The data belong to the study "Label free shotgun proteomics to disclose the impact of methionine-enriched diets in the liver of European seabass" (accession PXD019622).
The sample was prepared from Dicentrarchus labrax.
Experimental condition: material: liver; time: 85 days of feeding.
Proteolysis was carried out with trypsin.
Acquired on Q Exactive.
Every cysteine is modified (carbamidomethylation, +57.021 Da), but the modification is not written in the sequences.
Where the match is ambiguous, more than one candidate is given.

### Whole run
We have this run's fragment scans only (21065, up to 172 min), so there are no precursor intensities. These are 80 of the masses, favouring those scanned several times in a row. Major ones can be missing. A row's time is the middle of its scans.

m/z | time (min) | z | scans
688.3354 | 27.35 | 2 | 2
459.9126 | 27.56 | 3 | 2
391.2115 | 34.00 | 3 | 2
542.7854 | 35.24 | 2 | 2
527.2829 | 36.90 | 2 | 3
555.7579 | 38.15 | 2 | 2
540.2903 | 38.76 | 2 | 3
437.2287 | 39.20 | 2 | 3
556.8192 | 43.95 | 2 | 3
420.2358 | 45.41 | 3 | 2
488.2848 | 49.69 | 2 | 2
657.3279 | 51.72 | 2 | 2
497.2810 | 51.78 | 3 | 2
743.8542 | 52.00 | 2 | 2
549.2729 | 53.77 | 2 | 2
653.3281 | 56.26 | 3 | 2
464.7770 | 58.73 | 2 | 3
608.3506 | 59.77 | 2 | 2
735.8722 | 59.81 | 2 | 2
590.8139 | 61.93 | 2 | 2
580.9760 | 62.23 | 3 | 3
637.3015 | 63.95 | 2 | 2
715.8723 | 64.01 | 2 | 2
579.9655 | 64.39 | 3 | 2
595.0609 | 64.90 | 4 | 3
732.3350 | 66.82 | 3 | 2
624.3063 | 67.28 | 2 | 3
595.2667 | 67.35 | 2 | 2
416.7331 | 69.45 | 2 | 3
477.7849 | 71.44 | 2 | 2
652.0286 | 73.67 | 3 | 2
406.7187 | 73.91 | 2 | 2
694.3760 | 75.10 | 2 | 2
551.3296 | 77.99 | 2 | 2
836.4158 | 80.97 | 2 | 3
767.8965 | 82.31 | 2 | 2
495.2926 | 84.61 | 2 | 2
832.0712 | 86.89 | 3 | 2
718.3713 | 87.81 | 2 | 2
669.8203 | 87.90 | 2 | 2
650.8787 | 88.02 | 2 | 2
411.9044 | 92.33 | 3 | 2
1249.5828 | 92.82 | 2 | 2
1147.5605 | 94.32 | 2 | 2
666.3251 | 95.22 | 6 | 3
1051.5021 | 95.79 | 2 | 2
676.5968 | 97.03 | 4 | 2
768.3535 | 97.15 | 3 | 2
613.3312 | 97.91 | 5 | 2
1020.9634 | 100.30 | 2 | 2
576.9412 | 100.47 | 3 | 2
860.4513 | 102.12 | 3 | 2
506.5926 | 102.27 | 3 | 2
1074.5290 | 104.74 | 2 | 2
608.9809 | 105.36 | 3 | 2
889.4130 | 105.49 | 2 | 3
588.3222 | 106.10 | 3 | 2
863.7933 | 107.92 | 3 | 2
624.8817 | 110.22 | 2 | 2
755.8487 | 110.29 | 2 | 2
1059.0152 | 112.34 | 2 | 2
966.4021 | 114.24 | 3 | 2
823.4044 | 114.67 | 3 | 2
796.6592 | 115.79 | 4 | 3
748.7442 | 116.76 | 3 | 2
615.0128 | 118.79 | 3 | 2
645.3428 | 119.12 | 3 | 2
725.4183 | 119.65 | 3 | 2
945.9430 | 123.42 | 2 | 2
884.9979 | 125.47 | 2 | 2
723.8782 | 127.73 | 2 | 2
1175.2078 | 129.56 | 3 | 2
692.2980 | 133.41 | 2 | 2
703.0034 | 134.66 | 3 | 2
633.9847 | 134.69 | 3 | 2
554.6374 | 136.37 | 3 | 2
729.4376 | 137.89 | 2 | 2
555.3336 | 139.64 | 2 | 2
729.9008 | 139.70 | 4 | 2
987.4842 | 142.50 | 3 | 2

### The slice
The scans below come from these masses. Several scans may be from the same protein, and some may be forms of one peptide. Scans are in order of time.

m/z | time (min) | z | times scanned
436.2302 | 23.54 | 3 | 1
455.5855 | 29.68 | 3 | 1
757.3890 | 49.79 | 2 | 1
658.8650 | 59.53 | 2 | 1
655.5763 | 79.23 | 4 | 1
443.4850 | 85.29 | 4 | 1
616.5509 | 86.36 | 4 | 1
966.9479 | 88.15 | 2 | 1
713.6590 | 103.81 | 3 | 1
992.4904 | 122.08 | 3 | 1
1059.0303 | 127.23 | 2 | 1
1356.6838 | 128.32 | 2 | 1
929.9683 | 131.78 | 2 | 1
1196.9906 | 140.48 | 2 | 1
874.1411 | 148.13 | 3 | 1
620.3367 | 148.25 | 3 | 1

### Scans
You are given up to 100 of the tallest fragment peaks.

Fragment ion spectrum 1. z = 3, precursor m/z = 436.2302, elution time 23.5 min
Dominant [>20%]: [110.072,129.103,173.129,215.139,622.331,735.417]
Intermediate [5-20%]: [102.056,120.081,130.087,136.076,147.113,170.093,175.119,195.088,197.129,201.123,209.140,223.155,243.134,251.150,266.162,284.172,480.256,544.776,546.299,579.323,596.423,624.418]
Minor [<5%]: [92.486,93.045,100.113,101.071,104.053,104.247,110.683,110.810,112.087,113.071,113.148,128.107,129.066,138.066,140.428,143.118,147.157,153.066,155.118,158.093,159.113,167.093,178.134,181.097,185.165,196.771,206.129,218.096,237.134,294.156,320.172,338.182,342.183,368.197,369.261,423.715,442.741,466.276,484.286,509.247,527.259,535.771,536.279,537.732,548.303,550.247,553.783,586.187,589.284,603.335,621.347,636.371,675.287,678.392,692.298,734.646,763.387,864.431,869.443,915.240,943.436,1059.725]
Assigned peaks: y1 (147.113); y2 (284.172); y4 (484.286); y5 (621.347); y6++ (368.197); y7 (864.431); y9++ (553.783); b2 (201.123); y1-H2O (129.103); y1-NH3 (130.087); y2-H2O (266.162); y4-H2O (466.276); y5-H2O (603.335); y7-H2O++ (423.715); y8-H2O++ (480.256); y9-H2O++ (544.776); a2 (173.129); internal LE-CO (215.139); internal LH-CO (223.155); internal LE (243.134); internal LH (251.150); internal HSL-H2O (320.172); internal HSL (338.182); immonium E (102.056); immonium H (110.072)
Best match: SLELENHSLHK
ID confidence: very high
Source protein: Eukaryotic translation elongation factor 1 delta b (guanine nucleotide exchange protein) (LOC127349895, A0A8C4H2U4)

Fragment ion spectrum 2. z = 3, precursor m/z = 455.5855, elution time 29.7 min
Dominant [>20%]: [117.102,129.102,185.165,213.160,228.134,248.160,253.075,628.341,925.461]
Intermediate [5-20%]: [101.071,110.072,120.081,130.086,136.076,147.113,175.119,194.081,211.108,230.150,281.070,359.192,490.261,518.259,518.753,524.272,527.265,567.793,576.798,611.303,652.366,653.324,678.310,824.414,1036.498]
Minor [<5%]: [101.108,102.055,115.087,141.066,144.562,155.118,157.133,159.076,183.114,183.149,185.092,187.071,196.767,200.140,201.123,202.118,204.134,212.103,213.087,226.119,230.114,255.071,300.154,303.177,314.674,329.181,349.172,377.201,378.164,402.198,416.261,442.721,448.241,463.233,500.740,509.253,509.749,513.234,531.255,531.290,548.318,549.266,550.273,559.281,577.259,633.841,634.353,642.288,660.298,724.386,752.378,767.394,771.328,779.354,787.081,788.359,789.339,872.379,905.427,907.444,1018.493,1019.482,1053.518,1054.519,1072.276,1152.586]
Assigned peaks: y1 (147.113); y2 (248.160); y3 (377.201); y4 (524.272); y5 (652.366); y6 (767.394); y7 (824.414); y8 (925.461); y8++ (463.233); y9 (1053.518); y9++ (527.265); y10 (1152.586); y10++ (576.798); b2 (213.160); y1-H2O (129.102); y1-NH3 (130.086); y2-H2O (230.150); y3-H2O (359.192); y5-H2O (634.353); y8-H2O (907.444); y9-NH3 (1036.498); y9-H2O++ (518.259); y9-NH3++ (518.753); y10-H2O++ (567.793); a2 (185.165); internal TG-H2O (141.066); internal TG (159.076); internal VQ-CO (200.140); internal QT-CO (202.118); internal QT-H2O (212.103); internal VQ (228.134); internal QT (230.114); internal VQT (329.181); internal FET (378.164); internal TGDK (402.198); immonium Q (101.071); immonium K (101.108); immonium E (102.055); immonium F (120.081)
Best match: VIVQTGDKFETK
ID confidence: very high
Source protein: Cellular retinoic acid-binding protein 1 (RBP2, A0A8P4K162)

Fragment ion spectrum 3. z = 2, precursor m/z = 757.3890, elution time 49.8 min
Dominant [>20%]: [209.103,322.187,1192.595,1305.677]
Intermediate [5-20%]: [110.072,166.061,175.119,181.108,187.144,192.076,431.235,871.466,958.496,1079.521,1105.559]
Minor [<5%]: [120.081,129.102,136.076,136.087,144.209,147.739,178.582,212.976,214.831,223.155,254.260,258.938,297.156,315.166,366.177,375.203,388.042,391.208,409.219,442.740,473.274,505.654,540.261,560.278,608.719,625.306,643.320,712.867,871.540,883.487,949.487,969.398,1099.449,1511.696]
Assigned peaks: y1 (175.119); y3 (431.235); y4 (560.278); y7 (871.466); y8 (958.496); y9 (1105.559); y10 (1192.595); y11 (1305.677); b2 (209.103); b3 (322.187); b4 (409.219); b6 (643.320); y12-H2O++ (712.867); b4-H2O (391.208); b6-H2O (625.306); a2 (181.108); immonium H (110.072); immonium F (120.081)
Best match: AHISFSPTLEQQR
ID confidence: very high
Source protein: Inter-alpha-trypsin inhibitor heavy chain H3 (ITIH3, E6ZFW4)

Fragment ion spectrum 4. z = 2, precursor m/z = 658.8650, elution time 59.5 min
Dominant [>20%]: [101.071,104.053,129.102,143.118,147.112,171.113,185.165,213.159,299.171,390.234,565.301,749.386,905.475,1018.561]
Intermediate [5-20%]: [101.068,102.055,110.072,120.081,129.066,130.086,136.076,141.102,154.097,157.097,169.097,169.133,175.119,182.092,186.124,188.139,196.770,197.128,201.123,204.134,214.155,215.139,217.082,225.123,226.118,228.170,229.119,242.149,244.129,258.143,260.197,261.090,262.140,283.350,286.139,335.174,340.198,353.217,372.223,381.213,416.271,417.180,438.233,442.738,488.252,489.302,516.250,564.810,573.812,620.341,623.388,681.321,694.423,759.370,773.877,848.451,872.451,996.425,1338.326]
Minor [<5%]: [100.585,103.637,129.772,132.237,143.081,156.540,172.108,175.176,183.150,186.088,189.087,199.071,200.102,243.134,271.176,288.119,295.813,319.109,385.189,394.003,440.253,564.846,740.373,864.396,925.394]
Assigned peaks: y1 (147.112); y2 (262.140); y3 (390.234); y4 (489.302); y5 (620.341); y6 (749.386); y7 (848.451); y8 (905.475); y9 (1018.561); y10++ (573.812); b2 (171.113); b3 (299.171); y1-H2O (129.102); y1-NH3 (130.086); y2-H2O (244.129); y3-H2O (372.223); y10-H2O++ (564.810); y10-NH3++ (565.301); a2 (143.118); a3 (271.176); internal GV (157.097); internal VE-CO (201.123); internal LQ-CO (214.155); internal VK (228.170); internal VE (229.119); internal LQ (242.149); internal EM (261.090); internal GVE (286.139); internal GVEM (417.180); internal EMVK (488.252); immonium Q (101.071); immonium E (102.055); immonium M (104.053)
Best match: GLQIGVEMVKDK
ID confidence: very high
Source protein: Alanine--glyoxylate aminotransferase 2, mitochondrial (LOC127370292, A0A8C4HAX1)

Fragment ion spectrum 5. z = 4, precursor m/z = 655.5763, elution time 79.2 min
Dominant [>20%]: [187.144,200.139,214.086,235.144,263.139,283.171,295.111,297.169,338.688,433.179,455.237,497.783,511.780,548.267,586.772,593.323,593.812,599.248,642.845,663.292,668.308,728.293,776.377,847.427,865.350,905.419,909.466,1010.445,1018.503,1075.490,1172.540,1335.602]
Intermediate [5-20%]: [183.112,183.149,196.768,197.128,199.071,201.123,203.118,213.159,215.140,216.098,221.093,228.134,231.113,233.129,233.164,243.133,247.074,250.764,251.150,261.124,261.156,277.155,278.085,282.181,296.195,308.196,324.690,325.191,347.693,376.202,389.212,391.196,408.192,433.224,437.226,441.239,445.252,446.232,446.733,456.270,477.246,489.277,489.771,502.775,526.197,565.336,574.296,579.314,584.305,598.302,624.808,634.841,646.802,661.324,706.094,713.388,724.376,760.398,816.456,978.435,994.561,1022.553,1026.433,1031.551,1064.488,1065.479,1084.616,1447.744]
Assigned peaks: y4 (599.248); y5 (728.293); y6 (865.350); y6++ (433.179); y7 (978.435); y8 (1075.490); y9 (1172.540); y9++ (586.772); y10 (1335.602); y10++ (668.308); b3 (456.270); b4++ (297.169); b5++ (347.693); b7 (909.466); b7++ (455.237); b8 (1022.553); b8++ (511.780); b10++ (642.845); b11 (1447.744); b11++ (724.376); b5-H2O++ (338.688); b6-H2O++ (389.212); b7-H2O++ (446.232); b8-H2O++ (502.775); b9-H2O++ (584.305); a8 (994.561); internal PPL (308.196); internal NIY (391.196); internal LWH (437.226); internal PPLH (445.252); internal PLHE (477.246); internal PPLHE (574.296); b7-H2O++ iso1 (446.733)
Best match: RLWHTTNIYVYPPLHEYCEK
ID confidence: very high
Source protein: Alanine--glyoxylate aminotransferase 2, mitochondrial (LOC127370292, A0A8C4HAX1)

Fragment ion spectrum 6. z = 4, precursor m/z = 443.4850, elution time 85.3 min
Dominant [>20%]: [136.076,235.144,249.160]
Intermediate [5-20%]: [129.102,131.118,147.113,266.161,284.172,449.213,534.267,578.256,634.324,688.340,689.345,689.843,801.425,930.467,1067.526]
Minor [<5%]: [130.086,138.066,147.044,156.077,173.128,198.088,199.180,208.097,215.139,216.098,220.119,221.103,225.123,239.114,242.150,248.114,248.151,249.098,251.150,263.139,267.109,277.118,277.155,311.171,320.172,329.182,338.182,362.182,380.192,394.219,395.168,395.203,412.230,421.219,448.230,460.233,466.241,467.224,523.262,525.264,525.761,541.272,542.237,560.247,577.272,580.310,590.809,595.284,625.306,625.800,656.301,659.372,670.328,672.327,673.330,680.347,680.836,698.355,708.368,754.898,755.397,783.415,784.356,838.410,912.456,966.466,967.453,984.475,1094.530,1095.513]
Assigned peaks: y1 (147.113); y2 (284.172); y3 (412.230); y4 (541.272); y5 (688.340); y6 (801.425); y7 (930.467); y8 (1067.526); y8++ (534.267); y9++ (590.809); y10++ (634.324); y11++ (698.355); y12++ (754.898); b2 (263.139); b11++ (680.347); y1-H2O (129.102); y1-NH3 (130.086); y2-H2O (266.161); y3-H2O (394.219); y3-NH3 (395.203); y4-H2O (523.262); y5-H2O (670.328); y6-H2O (783.415); y7-H2O (912.456); y8-H2O++ (525.264); y11-H2O++ (689.345); y11-NH3++ (689.843); a2 (235.144); internal QS-H2O (198.088); internal QS (216.098); internal HE-CO (239.114); internal LQ (242.150); internal HE-H2O (249.098); internal YL-CO (249.160); internal LH (251.150); internal HE (267.109); internal FE (277.118); internal YL (277.155); internal LQS-H2O (311.171); internal SLH-H2O (320.172); internal LQS (329.182); internal SLH (338.182); internal LHE-H2O (362.182); internal LHE (380.192); internal EQH (395.168); internal QSLH (466.241); internal SLHE (467.224); internal FEQH (542.237); immonium Y (136.076); y8-H2O++ iso1 (525.761); y12++ iso1 (755.397)
Best match: VYLQSLHELFEQHK
ID confidence: very high
Source protein: Acyltransferase (mogat3a, A0A8P4KJZ7)

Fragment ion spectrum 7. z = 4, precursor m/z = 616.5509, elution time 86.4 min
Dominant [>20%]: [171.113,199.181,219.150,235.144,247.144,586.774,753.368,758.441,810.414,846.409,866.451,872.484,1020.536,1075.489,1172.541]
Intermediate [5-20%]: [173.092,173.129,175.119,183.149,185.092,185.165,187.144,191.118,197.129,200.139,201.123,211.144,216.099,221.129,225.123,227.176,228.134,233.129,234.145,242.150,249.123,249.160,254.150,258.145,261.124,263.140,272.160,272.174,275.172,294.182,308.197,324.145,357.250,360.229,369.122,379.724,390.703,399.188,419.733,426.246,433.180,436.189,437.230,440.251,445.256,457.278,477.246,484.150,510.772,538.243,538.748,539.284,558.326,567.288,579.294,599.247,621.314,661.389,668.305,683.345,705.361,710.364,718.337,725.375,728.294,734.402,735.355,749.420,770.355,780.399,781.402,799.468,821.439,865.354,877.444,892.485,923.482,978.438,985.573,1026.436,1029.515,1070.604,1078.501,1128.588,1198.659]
Against scan 5, this peptide measures about 156.10 Da lighter. Recurring here: that scan's y5, y6, y6++, y7, y8, y9, y9++ and y10++. Moved by the same mass: that scan's b7 to 753.368 (b6 here), b8 to 866.451 (b7 here).
Assigned peaks: y3 (436.189); y4 (599.247); y5 (728.294); y6 (865.354); y6++ (433.180); y7 (978.438); y8 (1075.489); y8++ (538.243); y9 (1172.541); y9++ (586.774); y10++ (668.305); b3 (437.230); b6 (753.368); b7 (866.451); b8 (1029.515); b9 (1128.588); y2-H2O (258.145); b5-H2O (621.314); b6-H2O (735.355); a2 (272.174); a6 (725.375); internal PPL (308.197); internal PPLH (445.256); internal PLHE (477.246); internal IYVY (539.284); y8++ iso1 (538.748)
Best match: LWHTTNIYVYPPLHEYCEK
ID confidence: very high
Source protein: Alanine--glyoxylate aminotransferase 2, mitochondrial (LOC127370292, A0A8C4HAX1)

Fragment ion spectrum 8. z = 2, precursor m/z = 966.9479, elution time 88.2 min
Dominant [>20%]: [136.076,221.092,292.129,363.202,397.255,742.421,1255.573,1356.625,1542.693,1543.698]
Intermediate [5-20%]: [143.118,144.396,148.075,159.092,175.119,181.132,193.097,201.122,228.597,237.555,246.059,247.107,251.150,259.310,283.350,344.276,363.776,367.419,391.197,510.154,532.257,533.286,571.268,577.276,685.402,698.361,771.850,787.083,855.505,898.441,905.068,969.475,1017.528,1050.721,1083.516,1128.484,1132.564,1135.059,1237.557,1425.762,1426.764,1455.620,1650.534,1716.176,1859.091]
Assigned peaks: y3 (397.255); y5 (698.361); y7 (898.441); y8 (969.475); y9 (1083.516); y11 (1255.573); y12 (1356.625); y13 (1542.693); y13++ (771.850); b2 (221.092); b3 (292.129); b4 (391.197); b5 (577.276); y11-H2O (1237.557); a2 (193.097); a4 (363.202); internal HL (251.150); immonium Y (136.076); immonium W (159.092); y13 iso1 (1543.698)
Best match: YGAVWTGDNAAEWDHLK
ID confidence: very high
Source protein: Neutral alpha-glucosidase AB (ganabb, A0A8P4GE01)

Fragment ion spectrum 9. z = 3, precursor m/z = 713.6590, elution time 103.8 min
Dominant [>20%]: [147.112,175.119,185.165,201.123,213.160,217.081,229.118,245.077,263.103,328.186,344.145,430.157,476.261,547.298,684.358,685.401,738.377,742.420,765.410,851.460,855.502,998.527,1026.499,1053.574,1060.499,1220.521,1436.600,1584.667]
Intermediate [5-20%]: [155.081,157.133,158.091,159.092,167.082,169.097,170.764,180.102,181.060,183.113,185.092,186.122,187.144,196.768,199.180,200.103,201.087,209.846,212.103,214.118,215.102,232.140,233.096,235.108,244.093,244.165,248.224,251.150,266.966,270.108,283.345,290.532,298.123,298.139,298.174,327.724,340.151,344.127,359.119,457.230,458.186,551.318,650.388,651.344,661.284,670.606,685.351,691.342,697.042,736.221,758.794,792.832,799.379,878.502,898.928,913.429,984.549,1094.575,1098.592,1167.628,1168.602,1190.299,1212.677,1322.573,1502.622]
Assigned peaks: y1 (175.119); y2 (232.140); y4 (476.261); y5 (547.298); y6 (684.358); y7 (799.379); y8 (913.429); y9 (1060.499); y10 (1220.521); y11++ (661.284); y12 (1436.600); b2 (213.160); b3 (328.186); b4 (457.230); y1-NH3 (158.091); b6-H2O (685.351); b11-H2O (1322.573); a2 (185.165); internal VDE (344.145)
Best match: IVDEVFDTCFNDHAPFGR
ID confidence: very high
Source protein: Mitochondrial inner membrane protease ATP23 (atp23, A0A8P4KJB0)

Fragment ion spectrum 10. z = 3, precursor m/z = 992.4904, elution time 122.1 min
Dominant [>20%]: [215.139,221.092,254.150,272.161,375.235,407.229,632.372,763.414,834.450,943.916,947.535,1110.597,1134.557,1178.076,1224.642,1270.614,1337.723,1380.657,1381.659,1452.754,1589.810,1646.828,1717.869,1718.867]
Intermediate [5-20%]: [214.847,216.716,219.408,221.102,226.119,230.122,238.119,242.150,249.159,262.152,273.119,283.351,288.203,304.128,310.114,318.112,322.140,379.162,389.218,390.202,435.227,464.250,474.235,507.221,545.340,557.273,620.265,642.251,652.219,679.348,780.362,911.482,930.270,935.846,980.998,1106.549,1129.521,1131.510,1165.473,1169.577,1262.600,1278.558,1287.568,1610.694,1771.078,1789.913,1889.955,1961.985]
Assigned peaks: no ion series assigned
Best match: unknown

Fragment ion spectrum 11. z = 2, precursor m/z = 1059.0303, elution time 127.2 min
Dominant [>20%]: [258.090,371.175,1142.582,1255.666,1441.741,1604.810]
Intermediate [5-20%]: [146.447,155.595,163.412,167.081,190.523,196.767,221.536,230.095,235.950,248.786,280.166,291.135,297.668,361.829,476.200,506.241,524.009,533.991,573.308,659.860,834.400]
Assigned peaks: y5 (573.308); y10 (1142.582); y11 (1255.666); y12 (1441.741); y13 (1604.810); internal PC-CO (230.095); internal PC (258.090); internal PCI (371.175)
Best match: AAPCIYWLPLTEEQAAQR
ID confidence: high
Source protein: Apoptotic chromatin condensation inducer 1b (acin1b, A0A8C4E5M5)

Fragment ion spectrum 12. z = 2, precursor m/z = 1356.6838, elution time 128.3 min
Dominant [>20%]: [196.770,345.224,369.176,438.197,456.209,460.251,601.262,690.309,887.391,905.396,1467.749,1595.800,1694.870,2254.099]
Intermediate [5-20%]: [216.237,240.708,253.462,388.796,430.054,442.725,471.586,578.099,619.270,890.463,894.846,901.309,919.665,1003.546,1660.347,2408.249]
Assigned peaks: no ion series assigned
Best match: no peptide assigned

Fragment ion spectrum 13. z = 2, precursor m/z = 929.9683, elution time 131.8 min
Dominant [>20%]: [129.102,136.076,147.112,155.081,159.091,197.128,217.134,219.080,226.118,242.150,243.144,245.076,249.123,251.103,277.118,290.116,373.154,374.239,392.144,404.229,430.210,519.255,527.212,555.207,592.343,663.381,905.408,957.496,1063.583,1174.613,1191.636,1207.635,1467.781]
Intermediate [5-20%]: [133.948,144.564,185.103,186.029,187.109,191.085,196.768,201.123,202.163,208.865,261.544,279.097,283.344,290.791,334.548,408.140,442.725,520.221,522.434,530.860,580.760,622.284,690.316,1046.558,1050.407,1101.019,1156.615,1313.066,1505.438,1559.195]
Assigned peaks: y3 (374.239); y5 (592.343); y6 (663.381); y10 (1063.583); y11 (1191.636); y13 (1467.781); b2 (277.118); b3 (392.144); b4 (555.207); y10-NH3 (1046.558); y11-NH3 (1174.613); a2 (249.123); a4 (527.212); internal VAA (242.150); internal EDY (408.140); immonium Y (136.076)
Best match: FEDYIQSVDVAAFNKI
ID confidence: very high
Source protein: Eukaryotic translation elongation factor 1 delta b (guanine nucleotide exchange protein) (LOC127349895, A0A8C4H2U4)

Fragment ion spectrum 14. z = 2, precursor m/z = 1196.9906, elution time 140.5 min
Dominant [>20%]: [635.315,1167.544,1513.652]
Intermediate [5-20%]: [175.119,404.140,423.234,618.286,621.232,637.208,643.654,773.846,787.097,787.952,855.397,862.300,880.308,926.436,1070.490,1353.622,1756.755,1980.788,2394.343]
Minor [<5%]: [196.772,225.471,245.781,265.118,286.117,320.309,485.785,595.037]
Assigned peaks: y1 (175.119); y3 (423.234); y5 (635.315); y7 (855.397); y8 (926.436); y10 (1070.490); y11 (1167.544); y12 (1353.622); y13 (1513.652); y15 (1756.755); b6 (637.208); b8 (880.308); y5-NH3 (618.286); b8-H2O (862.300); internal GWC (404.140)
Best match: DGGDYEGWCWPGSAGYPDFTR
ID confidence: high
Source protein: Neutral alpha-glucosidase AB (ganabb, A0A8P4GE01)

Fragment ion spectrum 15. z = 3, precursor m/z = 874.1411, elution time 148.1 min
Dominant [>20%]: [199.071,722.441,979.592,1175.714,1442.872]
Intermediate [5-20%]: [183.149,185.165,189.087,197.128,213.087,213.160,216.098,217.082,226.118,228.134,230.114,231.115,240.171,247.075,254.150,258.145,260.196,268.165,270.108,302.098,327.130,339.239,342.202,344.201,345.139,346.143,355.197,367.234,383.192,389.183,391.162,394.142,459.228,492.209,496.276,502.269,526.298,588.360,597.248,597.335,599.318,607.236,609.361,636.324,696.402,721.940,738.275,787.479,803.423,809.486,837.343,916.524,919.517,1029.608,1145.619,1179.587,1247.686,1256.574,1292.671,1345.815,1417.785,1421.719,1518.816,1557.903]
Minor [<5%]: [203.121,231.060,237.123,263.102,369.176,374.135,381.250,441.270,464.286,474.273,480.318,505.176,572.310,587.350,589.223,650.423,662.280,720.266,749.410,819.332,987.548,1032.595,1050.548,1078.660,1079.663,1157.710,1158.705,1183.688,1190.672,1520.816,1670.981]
Assigned peaks: y2 (260.196); y4 (526.298); y5 (597.335); y6 (696.402); y7 (809.486); y9 (979.592); y10 (1078.660); y11 (1175.714); y11++ (588.360); y13 (1345.815); y14 (1442.872); y14++ (721.940); y15 (1557.903); y16 (1670.981); b2 (217.082); b3 (345.139); b4 (492.209); b5 (607.236); b6 (738.275); b7 (837.343); y11-H2O (1157.710); b2-H2O (199.071); b3-H2O (327.130); b5-H2O (589.223); b6-H2O (720.266); b7-H2O (819.332); a2 (189.087); internal VL-CO (185.165); internal PV (197.128); internal MV-CO (203.121); internal DP (213.087); internal VL (213.160); internal TQ (230.114); internal MV (231.115); internal DM (247.075); internal PVG (254.150); internal FD (263.102); internal PGL (268.165); internal DPG (270.108); internal LLD (342.202); internal MVL (344.201); internal DMV (346.143); internal GLPV (367.234); internal LDPG (383.192); internal QFD (391.162); internal FDM (394.142); internal VLLD (441.270); internal DMVL (459.228); internal PGLPV (464.286); internal PVGIL (480.318); y14++ iso1 (722.441); y10 iso1 (1079.663); y11-H2O iso1 (1158.705)
Best match: DTQFDMVLLDPGLPVGILVAHELK
ID confidence: very high
Source protein: Si:ch73-334d15.1 (LOC127373457, A0A8C4ET90)

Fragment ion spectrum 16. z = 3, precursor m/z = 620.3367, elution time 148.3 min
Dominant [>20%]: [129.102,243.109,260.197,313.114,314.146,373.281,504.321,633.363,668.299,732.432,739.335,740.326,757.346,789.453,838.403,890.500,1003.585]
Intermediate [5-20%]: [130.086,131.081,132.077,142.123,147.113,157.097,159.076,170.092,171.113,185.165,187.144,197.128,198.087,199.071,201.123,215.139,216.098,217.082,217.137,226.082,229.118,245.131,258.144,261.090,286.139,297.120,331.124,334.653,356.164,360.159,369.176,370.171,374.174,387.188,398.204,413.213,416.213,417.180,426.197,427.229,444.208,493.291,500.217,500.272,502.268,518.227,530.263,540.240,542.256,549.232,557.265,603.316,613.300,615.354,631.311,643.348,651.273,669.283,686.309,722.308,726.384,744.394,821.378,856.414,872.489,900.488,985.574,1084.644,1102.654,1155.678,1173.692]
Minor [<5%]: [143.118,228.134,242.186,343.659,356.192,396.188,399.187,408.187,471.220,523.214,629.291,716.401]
Assigned peaks: y1 (147.113); y2 (260.197); y3 (373.281); y3++ (187.144); y4 (504.321); y5 (633.363); y6 (732.432); y7 (789.453); y8 (890.500); y9 (1003.585); y10 (1102.654); y11 (1173.692); b3 (216.098); b4 (331.124); b5 (444.208); b7 (686.309); b8 (757.346); b9 (856.414); y1-H2O (129.102); y1-NH3 (130.086); y2-H2O (242.186); y5-H2O (615.354); y8-H2O (872.489); y9-H2O (985.574); y9-H2O++ (493.291); y10-H2O (1084.644); y11-H2O (1155.678); b3-H2O (198.087); b4-H2O (313.114); b5-H2O (426.197); b6-H2O (540.240); b7-H2O (668.299); b7-NH3 (669.283); b8-H2O (739.335); b8-NH3 (740.326); b9-H2O (838.403); a5 (416.213); internal GT-CO (131.081); internal AV-CO (143.118); internal GV (157.097); internal GT (159.076); internal AV (171.113); internal LT-H2O (197.128); internal TD-H2O (199.071); internal DI-CO (201.123); internal LT (215.139); internal TD (217.082); internal ML-CO (217.137); internal IN (228.134); internal DI (229.118); internal NQ (243.109); internal ML (245.131); internal TGV (258.144); internal EM (261.090); internal GVE (286.139); internal NQA (314.146); internal EML-H2O (356.164); internal INQ (356.192); internal VEM (360.159); internal EML (374.174); internal GTDI (387.188); internal NQAV (413.213); internal GVEM (417.180); internal INQA (427.229); internal DINQ (471.220)
Best match: GGTDINQAVLTGVEMLLK
ID confidence: very high
Source protein: Inter-alpha-trypsin inhibitor heavy chain H3 (ITIH3, E6ZFW4)

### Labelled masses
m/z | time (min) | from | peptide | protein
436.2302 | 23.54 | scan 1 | SLELENHSLHK | Eukaryotic translation elongation factor 1 delta b (guanine nucleotide exchange protein) (A0A8C4H2U4)
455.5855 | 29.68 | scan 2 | VIVQTGDKFETK | RBP2
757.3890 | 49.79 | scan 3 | AHISFSPTLEQQR | ITIH3
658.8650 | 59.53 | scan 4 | GLQIGVEMVKDK | Alanine--glyoxylate aminotransferase 2, mitochondrial (A0A8C4HAX1)
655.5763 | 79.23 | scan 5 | RLWHTTNIYVYPPLHEYCEK | Alanine--glyoxylate aminotransferase 2, mitochondrial (A0A8C4HAX1)
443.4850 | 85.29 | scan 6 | VYLQSLHELFEQHK | mogat3a
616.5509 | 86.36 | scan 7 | LWHTTNIYVYPPLHEYCEK | Alanine--glyoxylate aminotransferase 2, mitochondrial (A0A8C4HAX1)
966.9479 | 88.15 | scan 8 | YGAVWTGDNAAEWDHLK | ganabb
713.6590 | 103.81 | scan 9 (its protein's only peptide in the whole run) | IVDEVFDTCFNDHAPFGR | atp23 (rests on one peptide)
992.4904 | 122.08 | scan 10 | unknown | -
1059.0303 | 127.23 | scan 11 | AAPCIYWLPLTEEQAAQR | acin1b
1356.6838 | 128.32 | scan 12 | unknown | -
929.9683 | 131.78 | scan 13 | FEDYIQSVDVAAFNKI | Eukaryotic translation elongation factor 1 delta b (guanine nucleotide exchange protein) (A0A8C4H2U4)
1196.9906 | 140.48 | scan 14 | DGGDYEGWCWPGSAGYPDFTR | ganabb
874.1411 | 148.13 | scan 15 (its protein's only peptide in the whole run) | DTQFDMVLLDPGLPVGILVAHELK | Si:ch73-334d15.1 (A0A8C4ET90) (rests on one peptide)
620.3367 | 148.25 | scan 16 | GGTDINQAVLTGVEMLLK | ITIH3

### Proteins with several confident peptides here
- Scans 1 and 13: 2 peptides of Eukaryotic translation elongation factor 1 delta b (guanine nucleotide exchange protein) (LOC127349895, A0A8C4H2U4). These scans cover residues 525-535 and 705-720 of its 720 residues.
- Scans 3 and 16: 2 peptides of Inter-alpha-trypsin inhibitor heavy chain H3 (ITIH3, E6ZFW4). These scans cover residues 159-171 and 295-312 of its 836 residues.
- Scans 4, 5 and 7: 3 peptides of Alanine--glyoxylate aminotransferase 2, mitochondrial (LOC127370292, A0A8C4HAX1). These scans cover residues 138-157 and 439-450 of its 516 residues.
- Scans 8 and 14: 2 peptides of Neutral alpha-glucosidase AB (ganabb, A0A8P4GE01). These scans cover residues 509-529 and 625-641 of its 957 residues.